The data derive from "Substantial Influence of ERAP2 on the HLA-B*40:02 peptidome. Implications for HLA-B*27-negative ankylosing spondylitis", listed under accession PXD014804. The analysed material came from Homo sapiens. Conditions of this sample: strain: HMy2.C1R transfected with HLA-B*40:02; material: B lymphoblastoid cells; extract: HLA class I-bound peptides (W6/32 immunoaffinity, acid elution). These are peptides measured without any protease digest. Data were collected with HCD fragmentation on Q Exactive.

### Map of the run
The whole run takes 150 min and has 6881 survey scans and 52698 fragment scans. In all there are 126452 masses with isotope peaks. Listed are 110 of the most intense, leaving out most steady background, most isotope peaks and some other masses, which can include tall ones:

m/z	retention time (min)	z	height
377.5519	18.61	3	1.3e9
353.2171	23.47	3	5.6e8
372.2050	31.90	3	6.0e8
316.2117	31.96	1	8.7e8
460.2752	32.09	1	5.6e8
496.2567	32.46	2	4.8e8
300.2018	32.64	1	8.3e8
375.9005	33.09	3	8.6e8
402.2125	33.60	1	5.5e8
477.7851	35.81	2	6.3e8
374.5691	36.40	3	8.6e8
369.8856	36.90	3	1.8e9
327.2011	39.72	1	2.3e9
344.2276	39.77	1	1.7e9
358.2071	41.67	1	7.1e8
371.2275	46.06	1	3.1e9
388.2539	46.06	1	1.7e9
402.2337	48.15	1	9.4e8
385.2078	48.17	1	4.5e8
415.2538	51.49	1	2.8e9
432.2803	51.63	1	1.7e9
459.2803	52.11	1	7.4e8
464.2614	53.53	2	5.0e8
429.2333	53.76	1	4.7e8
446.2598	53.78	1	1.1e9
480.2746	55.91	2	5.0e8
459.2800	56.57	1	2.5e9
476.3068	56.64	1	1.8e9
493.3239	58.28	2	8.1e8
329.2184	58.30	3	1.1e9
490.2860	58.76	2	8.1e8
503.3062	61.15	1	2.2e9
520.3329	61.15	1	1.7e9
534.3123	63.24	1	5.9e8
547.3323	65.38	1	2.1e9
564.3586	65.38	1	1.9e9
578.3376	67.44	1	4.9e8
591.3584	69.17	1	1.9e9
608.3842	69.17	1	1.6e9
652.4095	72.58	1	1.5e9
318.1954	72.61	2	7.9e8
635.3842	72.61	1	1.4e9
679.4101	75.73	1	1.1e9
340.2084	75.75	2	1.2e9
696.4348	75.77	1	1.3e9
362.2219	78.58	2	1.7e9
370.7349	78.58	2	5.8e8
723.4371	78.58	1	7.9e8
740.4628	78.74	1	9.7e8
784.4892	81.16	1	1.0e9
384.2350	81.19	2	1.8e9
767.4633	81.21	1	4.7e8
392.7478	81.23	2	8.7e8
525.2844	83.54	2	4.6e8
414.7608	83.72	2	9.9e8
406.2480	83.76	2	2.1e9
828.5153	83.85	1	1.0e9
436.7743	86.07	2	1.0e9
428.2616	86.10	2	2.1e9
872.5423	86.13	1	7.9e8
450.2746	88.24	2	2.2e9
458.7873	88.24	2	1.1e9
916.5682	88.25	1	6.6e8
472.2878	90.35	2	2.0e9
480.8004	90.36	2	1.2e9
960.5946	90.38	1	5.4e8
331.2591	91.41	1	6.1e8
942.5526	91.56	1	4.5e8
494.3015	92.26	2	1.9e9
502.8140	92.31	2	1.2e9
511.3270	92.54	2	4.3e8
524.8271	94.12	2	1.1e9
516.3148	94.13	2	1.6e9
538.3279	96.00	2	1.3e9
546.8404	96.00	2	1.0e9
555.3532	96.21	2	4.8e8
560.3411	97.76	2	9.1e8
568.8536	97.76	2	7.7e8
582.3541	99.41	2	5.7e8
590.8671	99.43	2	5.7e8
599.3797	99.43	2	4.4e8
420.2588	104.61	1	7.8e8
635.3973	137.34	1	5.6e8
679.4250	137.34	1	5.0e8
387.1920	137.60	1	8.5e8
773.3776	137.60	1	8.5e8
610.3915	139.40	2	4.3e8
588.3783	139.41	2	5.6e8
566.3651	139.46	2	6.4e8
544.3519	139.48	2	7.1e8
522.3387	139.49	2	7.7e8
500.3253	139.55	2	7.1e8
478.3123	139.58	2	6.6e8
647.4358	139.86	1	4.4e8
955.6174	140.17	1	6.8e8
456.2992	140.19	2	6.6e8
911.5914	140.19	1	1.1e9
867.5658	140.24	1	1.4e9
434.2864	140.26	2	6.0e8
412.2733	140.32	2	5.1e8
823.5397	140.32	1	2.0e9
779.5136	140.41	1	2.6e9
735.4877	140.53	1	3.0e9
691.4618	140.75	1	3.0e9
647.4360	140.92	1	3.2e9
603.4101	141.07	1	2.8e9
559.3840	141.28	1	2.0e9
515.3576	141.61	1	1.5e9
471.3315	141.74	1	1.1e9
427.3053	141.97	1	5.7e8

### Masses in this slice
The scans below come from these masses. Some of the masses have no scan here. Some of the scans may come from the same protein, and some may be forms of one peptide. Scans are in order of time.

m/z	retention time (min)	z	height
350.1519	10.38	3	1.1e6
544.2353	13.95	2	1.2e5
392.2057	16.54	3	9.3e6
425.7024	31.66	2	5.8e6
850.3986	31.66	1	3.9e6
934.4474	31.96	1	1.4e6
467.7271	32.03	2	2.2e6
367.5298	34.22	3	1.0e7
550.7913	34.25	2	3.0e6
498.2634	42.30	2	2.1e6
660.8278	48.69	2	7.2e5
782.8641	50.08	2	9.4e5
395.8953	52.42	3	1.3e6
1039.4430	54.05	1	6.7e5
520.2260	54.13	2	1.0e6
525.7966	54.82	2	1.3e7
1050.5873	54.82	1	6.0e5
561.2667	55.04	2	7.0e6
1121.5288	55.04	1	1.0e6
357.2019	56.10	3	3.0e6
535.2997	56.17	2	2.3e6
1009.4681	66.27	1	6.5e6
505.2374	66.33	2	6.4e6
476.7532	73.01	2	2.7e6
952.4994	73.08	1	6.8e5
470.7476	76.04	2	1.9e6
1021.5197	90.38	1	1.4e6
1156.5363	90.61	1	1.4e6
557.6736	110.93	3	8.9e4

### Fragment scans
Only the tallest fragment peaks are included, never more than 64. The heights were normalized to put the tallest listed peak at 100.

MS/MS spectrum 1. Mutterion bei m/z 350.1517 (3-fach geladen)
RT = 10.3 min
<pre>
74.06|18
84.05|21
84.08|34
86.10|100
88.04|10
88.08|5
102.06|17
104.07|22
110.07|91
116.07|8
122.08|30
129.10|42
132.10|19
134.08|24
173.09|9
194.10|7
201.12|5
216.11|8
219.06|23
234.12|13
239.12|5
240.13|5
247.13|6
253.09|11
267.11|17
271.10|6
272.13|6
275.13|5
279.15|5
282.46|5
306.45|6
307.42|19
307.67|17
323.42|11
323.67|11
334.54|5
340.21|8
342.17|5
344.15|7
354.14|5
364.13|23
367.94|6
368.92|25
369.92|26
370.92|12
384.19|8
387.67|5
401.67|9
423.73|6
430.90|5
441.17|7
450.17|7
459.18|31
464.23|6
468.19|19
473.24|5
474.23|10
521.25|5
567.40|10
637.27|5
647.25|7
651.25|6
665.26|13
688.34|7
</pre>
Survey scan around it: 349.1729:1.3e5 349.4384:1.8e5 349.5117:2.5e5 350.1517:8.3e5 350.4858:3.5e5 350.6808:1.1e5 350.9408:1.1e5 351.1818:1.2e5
Match: HESSSHHDL (confidence 99%)
Fragment annotation: 86.10 imm L/I, 110.07 imm H, 459.18 b8 2+, 84.05 imm E-H2O, 132.10 y1, 267.11 b2, 102.06 imm E, 665.26 b6, 88.04 imm D, 401.67 b7 2+, 384.19 y3, 441.17 b4, 647.25 b6-H2O, 344.15 p-H2O 3+, 450.17 b8-H2O 2+, 247.13 y2, 354.14 b3, 521.25 y4, 637.27 a6, 239.12 a2

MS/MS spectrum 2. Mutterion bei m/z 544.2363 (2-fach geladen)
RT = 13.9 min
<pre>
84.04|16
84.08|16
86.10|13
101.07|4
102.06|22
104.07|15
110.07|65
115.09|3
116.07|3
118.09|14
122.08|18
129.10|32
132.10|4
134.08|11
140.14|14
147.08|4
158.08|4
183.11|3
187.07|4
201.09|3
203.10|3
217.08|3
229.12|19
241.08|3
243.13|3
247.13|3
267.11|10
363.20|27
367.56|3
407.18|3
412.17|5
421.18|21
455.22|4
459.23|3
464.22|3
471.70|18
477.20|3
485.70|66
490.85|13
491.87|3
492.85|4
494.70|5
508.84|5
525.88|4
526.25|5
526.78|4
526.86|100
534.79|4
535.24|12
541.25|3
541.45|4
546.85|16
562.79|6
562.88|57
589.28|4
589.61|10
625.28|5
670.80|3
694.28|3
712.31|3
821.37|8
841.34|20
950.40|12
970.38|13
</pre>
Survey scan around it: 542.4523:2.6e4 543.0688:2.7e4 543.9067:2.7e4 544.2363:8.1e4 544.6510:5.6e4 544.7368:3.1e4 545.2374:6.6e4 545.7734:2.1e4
Match: HERSDSEEV (confidence 99%)
Fragment annotation: 485.70 b8 2+, 110.07 imm H, 102.06 imm E, 421.18 b7 2+, 841.34 b7, 229.12 y2-H2O, 84.04 imm E-H2O, 118.09 y1, 970.38 b8, 950.40 y8, 535.24 p-H2O 2+, 267.11 b2, 821.37 y7, 412.17 b7-H2O 2+, 625.28 b5, 712.31 b6, 694.28 b6-H2O, 247.13 y2

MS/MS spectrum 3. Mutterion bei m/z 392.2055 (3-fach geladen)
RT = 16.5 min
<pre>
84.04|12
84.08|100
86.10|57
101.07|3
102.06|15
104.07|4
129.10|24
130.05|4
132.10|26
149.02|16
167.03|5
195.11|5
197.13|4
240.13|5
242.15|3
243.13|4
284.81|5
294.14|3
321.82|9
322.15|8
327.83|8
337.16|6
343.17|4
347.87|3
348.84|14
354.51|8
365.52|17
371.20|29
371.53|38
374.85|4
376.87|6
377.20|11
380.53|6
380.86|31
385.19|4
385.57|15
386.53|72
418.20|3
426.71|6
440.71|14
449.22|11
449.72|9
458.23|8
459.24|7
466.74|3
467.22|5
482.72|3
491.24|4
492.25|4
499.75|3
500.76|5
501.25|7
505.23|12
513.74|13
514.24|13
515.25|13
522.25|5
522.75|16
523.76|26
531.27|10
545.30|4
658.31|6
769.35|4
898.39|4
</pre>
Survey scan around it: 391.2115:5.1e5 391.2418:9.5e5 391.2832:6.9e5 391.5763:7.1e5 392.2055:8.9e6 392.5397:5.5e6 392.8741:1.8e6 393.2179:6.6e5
Match: KEAEEAEKQL (confidence 98%)
Fragment annotation: 84.08 imm K-NH3, 386.53 p-NH3 3+, 86.10 imm L/I, 523.76 y9 2+, 132.10 y1, 102.06 imm E, 515.25 y9-NH3 2+, 514.24 b9-NH3 2+ isotope, 513.74 b9-NH3 2+, 84.04 imm E-H2O, 449.22 b8-H2O 2+, 449.72 b8-NH3 2+, 458.23 b4, 459.24 y8 2+, 658.31 b6, 522.25 b9 2+, 240.13 b2-H2O, 243.13 y2-NH3, 769.35 b7-H2O, 101.07 imm Q, 294.14 b5 2+

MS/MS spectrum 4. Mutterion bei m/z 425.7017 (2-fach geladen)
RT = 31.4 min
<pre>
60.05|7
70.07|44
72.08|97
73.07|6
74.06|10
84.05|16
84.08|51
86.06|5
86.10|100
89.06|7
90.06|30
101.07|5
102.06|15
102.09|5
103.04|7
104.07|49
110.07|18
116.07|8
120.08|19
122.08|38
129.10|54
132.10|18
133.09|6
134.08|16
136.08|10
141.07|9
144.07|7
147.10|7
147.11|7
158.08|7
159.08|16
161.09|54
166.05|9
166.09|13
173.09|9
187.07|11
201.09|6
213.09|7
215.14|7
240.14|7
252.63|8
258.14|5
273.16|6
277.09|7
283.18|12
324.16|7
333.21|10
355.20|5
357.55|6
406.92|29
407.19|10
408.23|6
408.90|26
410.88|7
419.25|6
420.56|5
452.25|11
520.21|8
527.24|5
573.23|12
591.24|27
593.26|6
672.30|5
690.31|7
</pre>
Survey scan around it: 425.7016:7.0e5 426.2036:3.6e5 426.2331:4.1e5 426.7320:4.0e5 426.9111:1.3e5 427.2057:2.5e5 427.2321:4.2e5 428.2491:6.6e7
Match: GEPDPPPAA (confidence 99%)
Fragment annotation: 161.09 y2, 70.07 imm P, 90.06 y1, 159.08 a2, 84.05 imm E-H2O, 102.06 imm E, 452.25 y5, 187.07 b2, 690.31 b7, 240.14 y3-H2O, 593.26 b6, 672.30 b7-H2O, 258.14 y3, 355.20 y4

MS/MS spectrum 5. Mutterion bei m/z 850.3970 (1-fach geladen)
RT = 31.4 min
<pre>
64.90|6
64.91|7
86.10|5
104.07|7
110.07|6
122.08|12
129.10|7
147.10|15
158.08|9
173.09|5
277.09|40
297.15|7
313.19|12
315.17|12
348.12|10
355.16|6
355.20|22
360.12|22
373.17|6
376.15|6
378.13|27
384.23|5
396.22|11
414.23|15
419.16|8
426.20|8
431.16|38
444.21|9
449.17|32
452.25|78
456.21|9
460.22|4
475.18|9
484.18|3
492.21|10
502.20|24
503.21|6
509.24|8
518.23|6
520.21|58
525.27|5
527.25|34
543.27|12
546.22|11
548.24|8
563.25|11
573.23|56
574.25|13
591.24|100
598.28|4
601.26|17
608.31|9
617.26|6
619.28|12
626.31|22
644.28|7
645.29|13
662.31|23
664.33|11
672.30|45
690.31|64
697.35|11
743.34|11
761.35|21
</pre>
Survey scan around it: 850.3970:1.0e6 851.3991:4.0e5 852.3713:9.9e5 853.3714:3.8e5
Same neutral mass as scan 4, in a different charge state and at about the same time. The peaks in common include scan 4's b7, y4 and y5.
Match: GEPDPPPAA (confidence 90%)
Fragment annotation: 452.25 y5, 690.31 b7, 672.30 b7-H2O, 662.31 a7, 355.20 y4, 761.35 b8, 664.33 y7, 743.34 b8-H2O

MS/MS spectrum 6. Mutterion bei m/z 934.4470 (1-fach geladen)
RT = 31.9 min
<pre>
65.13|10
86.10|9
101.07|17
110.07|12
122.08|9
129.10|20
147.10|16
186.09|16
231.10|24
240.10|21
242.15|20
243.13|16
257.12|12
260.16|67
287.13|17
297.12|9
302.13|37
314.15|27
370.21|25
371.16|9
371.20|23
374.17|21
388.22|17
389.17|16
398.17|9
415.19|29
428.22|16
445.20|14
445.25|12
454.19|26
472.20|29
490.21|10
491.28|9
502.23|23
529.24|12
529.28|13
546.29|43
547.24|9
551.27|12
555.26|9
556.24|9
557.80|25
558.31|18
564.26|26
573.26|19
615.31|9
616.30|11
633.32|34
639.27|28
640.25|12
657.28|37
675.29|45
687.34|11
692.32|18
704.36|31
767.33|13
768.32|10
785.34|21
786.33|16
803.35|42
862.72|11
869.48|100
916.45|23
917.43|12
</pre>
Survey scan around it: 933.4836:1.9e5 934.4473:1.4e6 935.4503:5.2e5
Match: TEASTGQQL (confidence 99%)
Fragment annotation: 260.16 y2, 675.29 b7, 546.29 y5, 803.35 b8, 657.28 b7-H2O, 302.13 b3, 633.32 y6, 704.36 y7, 472.20 b5-H2O, 415.19 int. TGQQ, 314.15 int. GQQ, 370.21 y3-H2O, 231.10 b2, 785.34 b8-H2O, 374.17 int. STGQ, 242.15 y2-H2O, 388.22 y3, 287.13 int. TGQ, 101.07 imm Q, 186.09 int. GQ, 786.33 b8-NH3, 389.17 b4, 257.12 int. QQ, 616.30 y6-NH3, 490.21 b5, 86.10 imm L/I, 371.16 b4-H2O, 615.31 y6-H2O, 547.24 b6

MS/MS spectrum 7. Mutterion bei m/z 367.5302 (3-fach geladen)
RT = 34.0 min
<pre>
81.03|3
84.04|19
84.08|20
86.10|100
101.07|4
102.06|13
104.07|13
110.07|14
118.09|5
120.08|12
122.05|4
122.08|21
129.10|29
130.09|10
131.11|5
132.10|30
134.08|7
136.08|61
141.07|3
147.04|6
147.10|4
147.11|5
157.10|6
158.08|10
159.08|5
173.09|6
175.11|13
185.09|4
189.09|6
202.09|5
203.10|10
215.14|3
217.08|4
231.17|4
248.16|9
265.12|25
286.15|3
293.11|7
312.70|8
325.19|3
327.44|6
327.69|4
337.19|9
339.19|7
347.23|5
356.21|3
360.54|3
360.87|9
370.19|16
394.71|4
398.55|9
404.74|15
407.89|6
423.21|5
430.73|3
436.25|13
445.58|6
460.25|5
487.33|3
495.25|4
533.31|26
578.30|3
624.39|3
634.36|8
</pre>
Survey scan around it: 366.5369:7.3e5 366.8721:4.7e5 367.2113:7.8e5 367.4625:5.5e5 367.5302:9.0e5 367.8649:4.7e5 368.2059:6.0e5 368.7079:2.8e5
Match: YEPSHGAKVL (confidence 99%)
Fragment annotation: 86.10 imm L/I, 136.08 imm Y, 132.10 y1, 265.12 a2, 84.08 imm K-NH3, 84.04 imm E-H2O, 404.74 y8 2+, 110.07 imm H, 102.06 imm E, 312.70 y6 2+, 293.11 b2, 157.10 int. PS-CO, 460.25 y9-H2O 2+, 185.09 int. PS, 231.17 y2, 356.21 y7 2+, 578.30 int. PSHGAK, 624.39 y6, 487.33 y5

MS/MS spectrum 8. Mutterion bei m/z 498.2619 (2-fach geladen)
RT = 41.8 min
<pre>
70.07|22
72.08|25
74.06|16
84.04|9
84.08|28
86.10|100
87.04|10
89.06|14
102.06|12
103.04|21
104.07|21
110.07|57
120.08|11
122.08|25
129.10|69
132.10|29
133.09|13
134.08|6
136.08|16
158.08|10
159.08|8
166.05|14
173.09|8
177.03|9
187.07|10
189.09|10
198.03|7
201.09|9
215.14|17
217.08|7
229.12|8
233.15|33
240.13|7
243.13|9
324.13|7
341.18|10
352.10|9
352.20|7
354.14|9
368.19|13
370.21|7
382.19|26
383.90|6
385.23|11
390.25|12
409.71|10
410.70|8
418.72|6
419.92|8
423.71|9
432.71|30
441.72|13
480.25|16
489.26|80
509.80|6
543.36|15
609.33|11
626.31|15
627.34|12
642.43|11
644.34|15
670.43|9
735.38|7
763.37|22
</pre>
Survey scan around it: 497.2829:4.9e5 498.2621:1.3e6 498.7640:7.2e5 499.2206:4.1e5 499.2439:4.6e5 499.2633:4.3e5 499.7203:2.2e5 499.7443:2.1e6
Match: (pyro)-QEKSGLHTL (confidence 99%)
Fragment annotation: 86.10 imm L/I, 489.26 p-H2O 2+, 110.07 imm H, 233.15 y2, 432.71 b8 2+, 132.10 y1, 84.08 imm K-NH3, 382.19 b7 2+, 763.37 b7, 215.14 y2-H2O, 74.06 imm T, 626.31 b6, 102.06 imm E, 627.34 y6, 609.33 y6-H2O, 341.18 a3, 423.71 b8-H2O 2+, 84.04 a1, 735.38 a7, 370.21 y3, 352.20 y3-H2O

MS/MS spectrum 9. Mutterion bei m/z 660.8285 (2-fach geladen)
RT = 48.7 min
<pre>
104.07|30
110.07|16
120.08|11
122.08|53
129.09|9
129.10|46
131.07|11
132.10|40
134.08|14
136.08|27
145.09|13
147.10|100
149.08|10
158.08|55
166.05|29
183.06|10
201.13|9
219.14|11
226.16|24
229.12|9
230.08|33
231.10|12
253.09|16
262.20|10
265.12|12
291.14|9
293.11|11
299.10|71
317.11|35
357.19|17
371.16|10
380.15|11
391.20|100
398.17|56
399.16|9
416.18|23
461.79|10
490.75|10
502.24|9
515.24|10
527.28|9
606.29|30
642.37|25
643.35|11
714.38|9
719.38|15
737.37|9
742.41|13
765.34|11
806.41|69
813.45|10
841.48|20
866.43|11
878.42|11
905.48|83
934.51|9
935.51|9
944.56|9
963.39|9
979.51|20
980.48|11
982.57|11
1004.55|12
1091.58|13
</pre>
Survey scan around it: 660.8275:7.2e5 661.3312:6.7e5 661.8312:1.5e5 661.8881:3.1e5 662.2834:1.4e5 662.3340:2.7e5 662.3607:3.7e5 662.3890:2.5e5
Match: DNSVVSLSQPKM(ox) (confidence 99%)
Fragment annotation: 391.20 y3, 905.48 y8, 299.10 b3-H2O, 806.41 y7, 398.17 b4-H2O, 317.11 b3, 230.08 b2, 606.29 y5, 166.05 y1, 226.16 int. PK, 416.18 b4, 841.48 y8-CH4SO, 719.38 y6, 742.41 y7-CH4SO, 1091.58 y10, 1004.55 y9, 502.24 y4-NH3

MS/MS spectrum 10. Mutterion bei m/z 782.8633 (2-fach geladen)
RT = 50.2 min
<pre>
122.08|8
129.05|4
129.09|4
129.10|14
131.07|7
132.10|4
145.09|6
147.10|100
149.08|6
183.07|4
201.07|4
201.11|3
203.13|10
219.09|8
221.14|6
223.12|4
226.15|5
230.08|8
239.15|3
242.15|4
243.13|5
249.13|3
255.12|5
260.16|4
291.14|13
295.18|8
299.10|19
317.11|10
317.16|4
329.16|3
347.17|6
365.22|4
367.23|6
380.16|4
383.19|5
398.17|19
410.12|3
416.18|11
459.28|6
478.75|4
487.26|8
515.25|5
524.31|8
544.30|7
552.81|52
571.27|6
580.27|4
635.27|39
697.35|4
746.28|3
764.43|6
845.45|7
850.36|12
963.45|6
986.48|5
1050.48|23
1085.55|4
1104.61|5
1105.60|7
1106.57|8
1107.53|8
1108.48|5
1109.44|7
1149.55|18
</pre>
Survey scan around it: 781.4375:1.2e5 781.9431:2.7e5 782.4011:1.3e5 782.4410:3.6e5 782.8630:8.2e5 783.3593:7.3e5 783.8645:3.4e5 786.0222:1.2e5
Compared with scan 9, this peptide measures about 244.07 Da heavier. Recurring here: that scan's b2, b3 and b4. Shifted by that mass: scan 9's y1 to 410.12 (y3 here), y3 to 635.27 (y5 here), y5 to 850.36 (y7 here), y6 to 963.45 (y8 here), y7 to 1050.48 (y9 here).
Match: DNSVVSLSQPKM(ox)DE (confidence 99%)
Fragment annotation: 635.27 y5, 1050.48 y9, 398.17 b4-H2O, 299.10 b3-H2O, 1149.55 y10, 850.36 y7, 416.18 b4, 317.11 b3, 230.08 b2, 963.45 y8, 571.27 y5-CH4SO, 986.48 y9-CH4SO, 515.25 b5, 1085.55 y10-CH4SO, 697.35 b7-H2O, 410.12 y3

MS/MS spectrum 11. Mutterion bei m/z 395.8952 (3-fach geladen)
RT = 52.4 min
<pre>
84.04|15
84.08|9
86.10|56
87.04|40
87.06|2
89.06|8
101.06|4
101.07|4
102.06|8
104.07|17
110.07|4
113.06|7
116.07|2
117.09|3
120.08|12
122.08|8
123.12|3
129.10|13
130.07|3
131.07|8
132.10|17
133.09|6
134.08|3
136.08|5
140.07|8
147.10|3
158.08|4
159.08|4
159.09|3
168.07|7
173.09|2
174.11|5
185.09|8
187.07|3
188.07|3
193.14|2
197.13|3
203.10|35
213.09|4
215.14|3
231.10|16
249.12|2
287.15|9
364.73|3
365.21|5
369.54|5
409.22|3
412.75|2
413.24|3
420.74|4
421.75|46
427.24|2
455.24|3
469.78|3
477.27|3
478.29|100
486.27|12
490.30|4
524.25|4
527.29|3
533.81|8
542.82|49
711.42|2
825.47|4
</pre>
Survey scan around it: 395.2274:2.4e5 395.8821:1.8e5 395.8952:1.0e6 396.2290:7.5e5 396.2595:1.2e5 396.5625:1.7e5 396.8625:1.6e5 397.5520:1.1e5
Match: unknown

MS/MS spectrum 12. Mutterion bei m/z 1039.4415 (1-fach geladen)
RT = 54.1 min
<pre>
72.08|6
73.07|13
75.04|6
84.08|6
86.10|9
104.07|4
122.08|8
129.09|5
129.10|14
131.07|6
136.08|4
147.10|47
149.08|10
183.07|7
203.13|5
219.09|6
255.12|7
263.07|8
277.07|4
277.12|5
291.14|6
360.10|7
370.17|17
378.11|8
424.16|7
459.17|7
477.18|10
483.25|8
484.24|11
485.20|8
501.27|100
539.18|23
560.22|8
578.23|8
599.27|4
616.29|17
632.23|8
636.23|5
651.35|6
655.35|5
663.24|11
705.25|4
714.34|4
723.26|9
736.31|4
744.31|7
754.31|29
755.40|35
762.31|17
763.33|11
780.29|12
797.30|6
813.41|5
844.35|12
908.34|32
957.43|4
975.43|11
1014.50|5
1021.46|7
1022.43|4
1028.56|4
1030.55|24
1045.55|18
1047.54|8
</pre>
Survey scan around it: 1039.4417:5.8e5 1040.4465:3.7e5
Match: FEM(ox)DPSGQL (confidence 99%)
Fragment annotation: 501.27 y5, 908.34 b8, 539.18 b4, 370.17 int. PSGQ, 616.29 y6, 844.35 b8-CH4SO, 780.29 b7, 484.24 y5-NH3, 763.33 y7, 723.26 b6, 86.10 imm L/I, 483.25 y5-H2O, 424.16 b3, 277.12 b2, 636.23 b5, 705.25 b6-H2O, 599.27 y6-NH3

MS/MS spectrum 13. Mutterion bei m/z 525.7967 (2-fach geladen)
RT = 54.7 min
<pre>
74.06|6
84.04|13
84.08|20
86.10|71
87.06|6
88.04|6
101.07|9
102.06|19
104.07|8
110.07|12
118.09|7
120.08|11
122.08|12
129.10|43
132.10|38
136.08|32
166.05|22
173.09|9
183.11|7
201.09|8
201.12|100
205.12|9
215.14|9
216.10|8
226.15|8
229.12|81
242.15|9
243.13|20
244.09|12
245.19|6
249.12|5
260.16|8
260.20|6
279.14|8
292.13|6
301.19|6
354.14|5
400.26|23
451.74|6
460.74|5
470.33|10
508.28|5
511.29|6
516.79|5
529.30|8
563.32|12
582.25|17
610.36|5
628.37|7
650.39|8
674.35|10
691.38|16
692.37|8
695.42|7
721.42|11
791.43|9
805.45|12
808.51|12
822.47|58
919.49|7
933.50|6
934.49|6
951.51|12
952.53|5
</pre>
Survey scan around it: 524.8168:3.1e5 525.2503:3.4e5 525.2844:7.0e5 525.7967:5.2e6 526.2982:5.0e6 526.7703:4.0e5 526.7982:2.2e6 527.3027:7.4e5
Match: VETAKVYQL (confidence 99%)
Fragment annotation: 201.12 a2, 229.12 b2, 86.10 imm L/I, 822.47 y7, 132.10 y1, 136.08 imm Y, 400.26 int. TAKV, 243.13 y2-NH3, 84.08 imm K-NH3, 102.06 imm E, 84.04 imm E-H2O, 951.51 y8, 805.45 y7-NH3, 721.42 y6, 791.43 b7, 173.09 int. TA, 242.15 y2-H2O, 101.07 imm Q, 260.16 y2, 650.39 y5, 529.30 b5, 919.49 b8, 628.37 b6, 292.13 int. YQ, 933.50 y8-H2O, 301.19 int. TAK, 511.29 b5-H2O, 74.06 imm T, 934.49 y8-NH3, 610.36 b6-H2O, 516.79 p-H2O 2+

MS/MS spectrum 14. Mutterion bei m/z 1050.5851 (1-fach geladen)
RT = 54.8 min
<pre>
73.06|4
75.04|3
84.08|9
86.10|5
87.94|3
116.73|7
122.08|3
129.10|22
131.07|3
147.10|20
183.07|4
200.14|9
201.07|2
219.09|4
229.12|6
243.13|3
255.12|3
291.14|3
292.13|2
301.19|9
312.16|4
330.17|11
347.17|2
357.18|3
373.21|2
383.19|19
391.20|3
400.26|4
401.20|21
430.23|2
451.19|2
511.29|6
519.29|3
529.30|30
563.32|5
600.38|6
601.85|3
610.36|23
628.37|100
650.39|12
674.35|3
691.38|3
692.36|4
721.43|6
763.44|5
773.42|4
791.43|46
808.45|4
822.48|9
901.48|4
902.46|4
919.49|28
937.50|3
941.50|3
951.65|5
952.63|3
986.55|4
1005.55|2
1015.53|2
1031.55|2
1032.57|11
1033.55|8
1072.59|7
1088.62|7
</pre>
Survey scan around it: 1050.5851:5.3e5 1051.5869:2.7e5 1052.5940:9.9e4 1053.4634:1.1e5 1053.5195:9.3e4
Same neutral mass as scan 13, at another charge and at about the same time. The peaks in common include that scan's b2, b5, b6, b7, b8, y5, y6 and y7.
Match: VETAKVYQL (confidence 99%)
Fragment annotation: 628.37 b6, 791.43 b7, 529.30 b5, 919.49 b8, 610.36 b6-H2O, 401.20 b4, 383.19 b4-H2O, 650.39 y5, 1032.57 p-H2O, 330.17 b3, 822.48 y7, 84.08 imm K-NH3, 301.19 int. TAK, 200.14 int. AK, 1033.55 p-NH3, 600.38 a6, 511.29 b5-H2O, 721.43 y6, 229.12 b2, 86.10 imm L/I, 763.44 a7, 773.42 b7-H2O, 902.46 b8-NH3, 901.48 b8-H2O, 519.29 int. KVYQ, 391.20 int. VYQ, 430.23 int. ETAK, 373.21 a4, 292.13 int. YQ

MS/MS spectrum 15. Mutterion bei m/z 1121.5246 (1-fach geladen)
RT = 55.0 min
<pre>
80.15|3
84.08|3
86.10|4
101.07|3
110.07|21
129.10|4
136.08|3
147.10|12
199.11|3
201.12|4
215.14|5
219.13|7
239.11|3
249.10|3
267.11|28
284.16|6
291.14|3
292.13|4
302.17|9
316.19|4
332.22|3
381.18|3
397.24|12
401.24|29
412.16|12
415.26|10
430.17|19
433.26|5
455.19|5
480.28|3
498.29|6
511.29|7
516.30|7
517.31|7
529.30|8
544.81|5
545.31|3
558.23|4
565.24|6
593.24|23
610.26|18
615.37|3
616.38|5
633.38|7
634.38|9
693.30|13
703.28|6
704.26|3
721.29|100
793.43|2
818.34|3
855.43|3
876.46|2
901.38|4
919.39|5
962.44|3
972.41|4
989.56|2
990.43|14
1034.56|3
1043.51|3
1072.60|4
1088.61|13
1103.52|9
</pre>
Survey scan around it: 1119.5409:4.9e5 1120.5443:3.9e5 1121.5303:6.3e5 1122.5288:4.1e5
Match: HEYYQPTAL (confidence 99%)
Fragment annotation: 721.29 b5, 401.24 y4, 267.11 b2, 593.24 b4, 110.07 imm H, 430.17 b3, 990.43 b8, 693.30 a5, 1103.52 p-H2O, 529.30 y5, 511.29 y5-H2O, 565.24 a4, 703.28 b5-H2O, 919.39 b7, 455.19 int. YYQ, 86.10 imm L/I, 292.13 int. YQ, 972.41 b8-H2O, 901.38 b7-H2O, 818.34 b6, 239.11 a2, 855.43 y7, 962.44 a8, 101.07 imm Q, 199.11 int. PT, 136.08 imm Y

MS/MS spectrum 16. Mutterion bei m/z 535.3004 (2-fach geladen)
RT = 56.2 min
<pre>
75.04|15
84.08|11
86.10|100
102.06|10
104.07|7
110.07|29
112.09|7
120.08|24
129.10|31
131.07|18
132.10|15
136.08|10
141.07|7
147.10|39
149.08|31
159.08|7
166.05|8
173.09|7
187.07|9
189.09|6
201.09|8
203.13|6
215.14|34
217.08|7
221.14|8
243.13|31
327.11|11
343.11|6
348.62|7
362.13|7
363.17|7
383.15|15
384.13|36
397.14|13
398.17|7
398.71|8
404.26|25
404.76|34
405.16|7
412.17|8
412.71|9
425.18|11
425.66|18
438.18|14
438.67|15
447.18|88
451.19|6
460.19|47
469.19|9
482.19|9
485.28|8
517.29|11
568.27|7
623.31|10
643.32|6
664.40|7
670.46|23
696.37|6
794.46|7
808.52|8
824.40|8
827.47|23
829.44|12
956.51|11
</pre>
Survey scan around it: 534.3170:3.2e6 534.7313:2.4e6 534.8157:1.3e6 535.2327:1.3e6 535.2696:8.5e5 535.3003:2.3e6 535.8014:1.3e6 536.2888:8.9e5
Match: IEYFKEKL (confidence 90%)
Fragment annotation: 86.10 imm L/I, 215.14 a2, 243.13 b2, 120.08 imm F, 827.47 y6, 132.10 y1, 956.51 y7, 84.08 imm K-NH3, 102.06 imm E, 136.08 imm Y, 568.27 int. EYFK, 664.40 y5

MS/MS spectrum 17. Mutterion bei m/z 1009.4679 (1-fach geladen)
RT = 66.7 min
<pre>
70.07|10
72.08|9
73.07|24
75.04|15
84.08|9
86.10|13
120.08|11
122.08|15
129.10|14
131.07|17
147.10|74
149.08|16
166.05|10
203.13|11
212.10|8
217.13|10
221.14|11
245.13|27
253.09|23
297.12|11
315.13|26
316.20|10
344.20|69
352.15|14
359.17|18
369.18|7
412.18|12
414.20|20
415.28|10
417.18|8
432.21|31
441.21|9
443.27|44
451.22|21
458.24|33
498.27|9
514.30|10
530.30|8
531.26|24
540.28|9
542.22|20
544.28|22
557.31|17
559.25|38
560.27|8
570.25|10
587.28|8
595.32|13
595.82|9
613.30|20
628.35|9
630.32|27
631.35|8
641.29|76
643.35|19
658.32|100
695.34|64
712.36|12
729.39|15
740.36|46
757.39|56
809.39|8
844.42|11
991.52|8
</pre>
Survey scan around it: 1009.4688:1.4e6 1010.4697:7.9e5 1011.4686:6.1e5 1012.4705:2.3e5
Match: AENPFVVSM(ox) (confidence 99%)
Fragment annotation: 658.32 b6, 641.29 b6-NH3, 344.20 int. PFV, 695.34 y6, 757.39 b7, 740.36 b7-NH3, 443.27 int. PFVV, 559.25 b5, 458.24 int. NPFV, 245.13 int. PF, 630.32 a6, 315.13 b3, 531.26 a5, 253.09 y2, 451.22 y4, 542.22 b5-NH3, 359.17 int. NPF, 729.39 a7, 352.15 y3, 412.18 b4, 120.08 imm F, 844.42 b8, 217.13 int. PF-CO, 166.05 y1, 70.07 imm P, 72.08 imm V, 530.30 int. PFVVS, 631.35 y6-CH4SO, 212.10 int. NP, 809.39 y7

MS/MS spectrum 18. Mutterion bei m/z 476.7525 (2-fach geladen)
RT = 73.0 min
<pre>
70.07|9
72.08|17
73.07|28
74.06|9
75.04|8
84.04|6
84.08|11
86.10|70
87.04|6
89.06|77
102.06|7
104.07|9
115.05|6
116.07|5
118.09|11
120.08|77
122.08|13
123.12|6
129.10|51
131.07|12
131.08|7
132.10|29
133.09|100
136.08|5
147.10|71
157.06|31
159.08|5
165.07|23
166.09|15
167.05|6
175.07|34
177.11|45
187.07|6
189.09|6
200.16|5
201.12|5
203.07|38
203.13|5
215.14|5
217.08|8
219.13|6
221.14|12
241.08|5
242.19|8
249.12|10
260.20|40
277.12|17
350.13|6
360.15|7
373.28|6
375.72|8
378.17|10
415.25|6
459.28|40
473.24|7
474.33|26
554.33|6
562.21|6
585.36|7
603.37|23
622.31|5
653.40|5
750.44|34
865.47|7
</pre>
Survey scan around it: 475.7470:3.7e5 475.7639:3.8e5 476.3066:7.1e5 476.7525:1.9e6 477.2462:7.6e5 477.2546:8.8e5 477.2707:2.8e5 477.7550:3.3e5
Match: SDFETIKL (confidence 99%)
Fragment annotation: 120.08 imm F, 86.10 imm L/I, 260.20 y2, 203.07 b2, 750.44 y6, 175.07 a2, 132.10 y1, 474.33 y4, 603.37 y5, 84.08 imm K-NH3, 378.17 int. FET, 74.06 imm T, 242.19 y2-H2O, 375.72 y6 2+, 585.36 y5-H2O, 360.15 int. FET-H2O, 102.06 imm E, 865.47 y7, 562.21 b5-H2O, 373.28 y3, 350.13 b3, 84.04 imm E-H2O

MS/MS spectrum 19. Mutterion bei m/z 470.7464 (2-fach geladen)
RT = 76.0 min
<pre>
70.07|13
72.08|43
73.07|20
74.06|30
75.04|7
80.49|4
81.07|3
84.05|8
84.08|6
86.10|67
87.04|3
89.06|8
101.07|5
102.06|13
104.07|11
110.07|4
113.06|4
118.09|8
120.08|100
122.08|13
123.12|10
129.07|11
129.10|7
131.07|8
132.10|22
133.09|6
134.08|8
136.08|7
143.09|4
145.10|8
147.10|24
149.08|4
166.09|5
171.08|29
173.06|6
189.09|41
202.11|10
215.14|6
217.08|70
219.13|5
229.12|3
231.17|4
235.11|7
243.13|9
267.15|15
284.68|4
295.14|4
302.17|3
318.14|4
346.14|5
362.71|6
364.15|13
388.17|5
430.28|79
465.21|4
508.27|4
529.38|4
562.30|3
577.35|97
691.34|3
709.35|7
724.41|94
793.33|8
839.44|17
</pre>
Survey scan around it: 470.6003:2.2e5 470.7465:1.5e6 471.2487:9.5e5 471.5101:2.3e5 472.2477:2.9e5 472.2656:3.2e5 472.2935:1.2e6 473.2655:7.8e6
Match: TDFFGRVV (confidence 99%)
Fragment annotation: 120.08 imm F, 577.35 y5, 724.41 y6, 430.28 y4, 217.08 b2, 72.08 imm V, 189.09 a2, 74.06 a1, 839.44 y7, 267.15 int. FF-CO, 364.15 b3, 118.09 y1, 362.71 y6 2+, 346.14 b3-H2O, 295.14 int. FF, 508.27 int. FFGR

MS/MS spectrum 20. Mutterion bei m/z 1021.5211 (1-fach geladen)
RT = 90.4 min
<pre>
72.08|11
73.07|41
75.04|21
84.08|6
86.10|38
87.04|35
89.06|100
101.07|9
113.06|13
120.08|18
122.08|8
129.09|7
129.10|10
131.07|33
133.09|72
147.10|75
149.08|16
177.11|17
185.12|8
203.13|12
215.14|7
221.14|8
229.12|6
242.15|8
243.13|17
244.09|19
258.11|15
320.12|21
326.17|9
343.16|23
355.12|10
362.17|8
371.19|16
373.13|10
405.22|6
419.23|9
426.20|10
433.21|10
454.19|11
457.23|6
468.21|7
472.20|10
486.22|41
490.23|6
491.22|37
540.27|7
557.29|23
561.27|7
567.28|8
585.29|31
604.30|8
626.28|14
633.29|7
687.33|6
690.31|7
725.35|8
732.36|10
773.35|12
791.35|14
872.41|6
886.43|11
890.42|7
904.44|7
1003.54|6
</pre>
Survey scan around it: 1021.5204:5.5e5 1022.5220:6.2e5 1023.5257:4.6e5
Match: LEQDVFSAL (confidence 98%)
Fragment annotation: 486.22 b4, 86.10 imm L/I, 585.29 b5, 557.29 a5, 343.16 int. QDV, 120.08 imm F, 243.13 b2, 371.19 b3, 72.08 imm V, 732.36 b6, 373.13 int. EQD, 355.12 int. EQD-H2O, 419.23 y4-H2O, 101.07 imm Q, 362.17 int. DVF, 567.28 b5-H2O, 890.42 b8, 468.21 b4-H2O, 215.14 a2, 872.41 b8-H2O, 490.23 int. QDVF

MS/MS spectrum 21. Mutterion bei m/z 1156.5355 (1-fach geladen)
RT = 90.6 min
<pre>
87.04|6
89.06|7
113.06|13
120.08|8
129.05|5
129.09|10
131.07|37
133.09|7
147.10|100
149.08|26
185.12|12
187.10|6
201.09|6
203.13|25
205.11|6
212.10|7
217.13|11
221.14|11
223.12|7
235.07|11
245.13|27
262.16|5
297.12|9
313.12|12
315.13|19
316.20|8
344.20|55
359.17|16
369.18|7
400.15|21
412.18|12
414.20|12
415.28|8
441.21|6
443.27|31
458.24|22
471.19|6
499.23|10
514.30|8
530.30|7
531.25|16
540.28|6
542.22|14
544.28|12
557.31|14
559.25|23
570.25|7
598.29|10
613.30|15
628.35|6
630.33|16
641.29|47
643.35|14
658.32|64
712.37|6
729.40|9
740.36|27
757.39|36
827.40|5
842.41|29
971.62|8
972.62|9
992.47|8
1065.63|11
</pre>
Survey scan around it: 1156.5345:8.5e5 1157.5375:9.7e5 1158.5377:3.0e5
Compared with scan 17, this peptide measures about 147.07 Da heavier. Recurring here: that scan's b3, b4, b5, b6 and b7. Shifted by that mass: that scan's y1 to 313.12 (y2 here), y2 to 400.15 (y3 here), y4 to 598.29 (y5 here), y6 to 842.41 (y7 here).
Match: AENPFVVSM(ox)F (confidence 60%); or AENPFVVSMY (confidence 40%)
Fragment annotation for the first candidate: 658.32 b6, 344.20 int. PFV, 641.29 b6-NH3, 757.39 b7, 443.27 int. PFVV, 842.41 y7, 740.36 b7-NH3, 559.25 b5, 458.24 int. NPFV, 400.15 y3, 315.13 b3, 359.17 int. NPF, 531.25 a5, 630.33 a6, 542.22 b5-NH3, 313.12 y2, 412.18 b4, 598.29 y5, 120.08 imm F, 530.30 int. PFVVS, 201.09 b2

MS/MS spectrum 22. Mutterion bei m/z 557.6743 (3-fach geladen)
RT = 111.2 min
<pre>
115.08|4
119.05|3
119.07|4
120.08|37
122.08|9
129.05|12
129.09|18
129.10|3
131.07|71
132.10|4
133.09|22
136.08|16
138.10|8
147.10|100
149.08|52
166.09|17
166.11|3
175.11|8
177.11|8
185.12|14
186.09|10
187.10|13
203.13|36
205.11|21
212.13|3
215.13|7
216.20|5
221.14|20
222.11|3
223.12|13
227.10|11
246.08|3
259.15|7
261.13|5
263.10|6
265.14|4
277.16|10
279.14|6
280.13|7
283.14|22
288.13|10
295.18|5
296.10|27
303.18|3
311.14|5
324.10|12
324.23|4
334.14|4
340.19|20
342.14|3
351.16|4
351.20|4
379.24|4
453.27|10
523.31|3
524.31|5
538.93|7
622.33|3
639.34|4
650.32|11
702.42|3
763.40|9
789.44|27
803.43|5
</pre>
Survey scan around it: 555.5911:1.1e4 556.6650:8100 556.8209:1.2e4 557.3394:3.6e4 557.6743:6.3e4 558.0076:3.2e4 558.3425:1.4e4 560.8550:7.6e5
Match: unassigned

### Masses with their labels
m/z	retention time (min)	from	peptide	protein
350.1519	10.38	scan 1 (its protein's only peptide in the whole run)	HESSSHHDL	NFE2L3 (rests on one peptide)
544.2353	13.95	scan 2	HERSDSEEV	MAST3
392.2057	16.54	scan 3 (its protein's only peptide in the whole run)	KEAEEAEKQL	RWDD1 (rests on one peptide)
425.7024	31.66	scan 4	GEPDPPPAA	MAST3
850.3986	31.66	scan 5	GEPDPPPAA	MAST3
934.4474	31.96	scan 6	TEASTGQQL	MCMBP
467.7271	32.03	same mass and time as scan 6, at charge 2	TEASTGQQL	MCMBP
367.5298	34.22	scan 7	YEPSHGAKVL	PAPSS1
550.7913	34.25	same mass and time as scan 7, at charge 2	YEPSHGAKVL	PAPSS1
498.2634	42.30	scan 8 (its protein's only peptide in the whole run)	(pyro)-QEKSGLHTL	AFG2A (rests on one peptide)
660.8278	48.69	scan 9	DNSVVSLSQPKM(ox)	VCP
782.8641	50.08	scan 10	DNSVVSLSQPKM(ox)DE	VCP
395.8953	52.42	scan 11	unassigned	-
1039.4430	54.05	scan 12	FEM(ox)DPSGQL	SF3B3
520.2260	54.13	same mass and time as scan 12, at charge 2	FEM(ox)DPSGQL	SF3B3
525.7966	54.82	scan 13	VETAKVYQL	RTF1
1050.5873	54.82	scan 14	VETAKVYQL	RTF1
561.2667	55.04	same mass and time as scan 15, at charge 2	HEYYQPTAL	PLEKHM1
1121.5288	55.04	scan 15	HEYYQPTAL	PLEKHM1
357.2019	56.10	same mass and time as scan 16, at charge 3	IEYFKEKL	MCMBP
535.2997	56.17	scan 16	IEYFKEKL	MCMBP
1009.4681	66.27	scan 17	AENPFVVSM(ox)	MAST3 (or a close relative)
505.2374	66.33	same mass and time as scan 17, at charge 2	AENPFVVSM(ox)	MAST3 (or a close relative)
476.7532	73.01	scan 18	SDFETIKL	MAST3 (or a close relative)
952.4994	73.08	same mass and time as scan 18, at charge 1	SDFETIKL	MAST3 (or a close relative)
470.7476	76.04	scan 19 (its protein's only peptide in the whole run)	TDFFGRVV	NR2C2AP (rests on one peptide)
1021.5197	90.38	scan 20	LEQDVFSAL	GMPPA
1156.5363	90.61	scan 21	AENPFVVSM(ox)F (uncertain)	MAST3 (or a close relative), if the peptide is right
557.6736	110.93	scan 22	unassigned	-

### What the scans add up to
- Scans 2, 4, 5, 17 and 18: 4 peptides of Microtubule-associated serine/threonine-protein kinase 3 (MAST3, O60307). These scans cover residues 254-262, 365-372, 422-430 and 813-821 of its 1309 residues. 2 of the peptides could also come from a close relative. Scan 21 may belong here too.
- Scans 6 and 16: 2 peptides of Mini-chromosome maintenance complex-binding protein (MCMBP, Q9BTE3). These scans cover residues 33-40 and 208-216 of its 642 residues.
- Scans 9 and 10: 2 peptides of Transitional endoplasmic reticulum ATPase (VCP, P55072). These scans cover residues 35-48 of its 806 residues.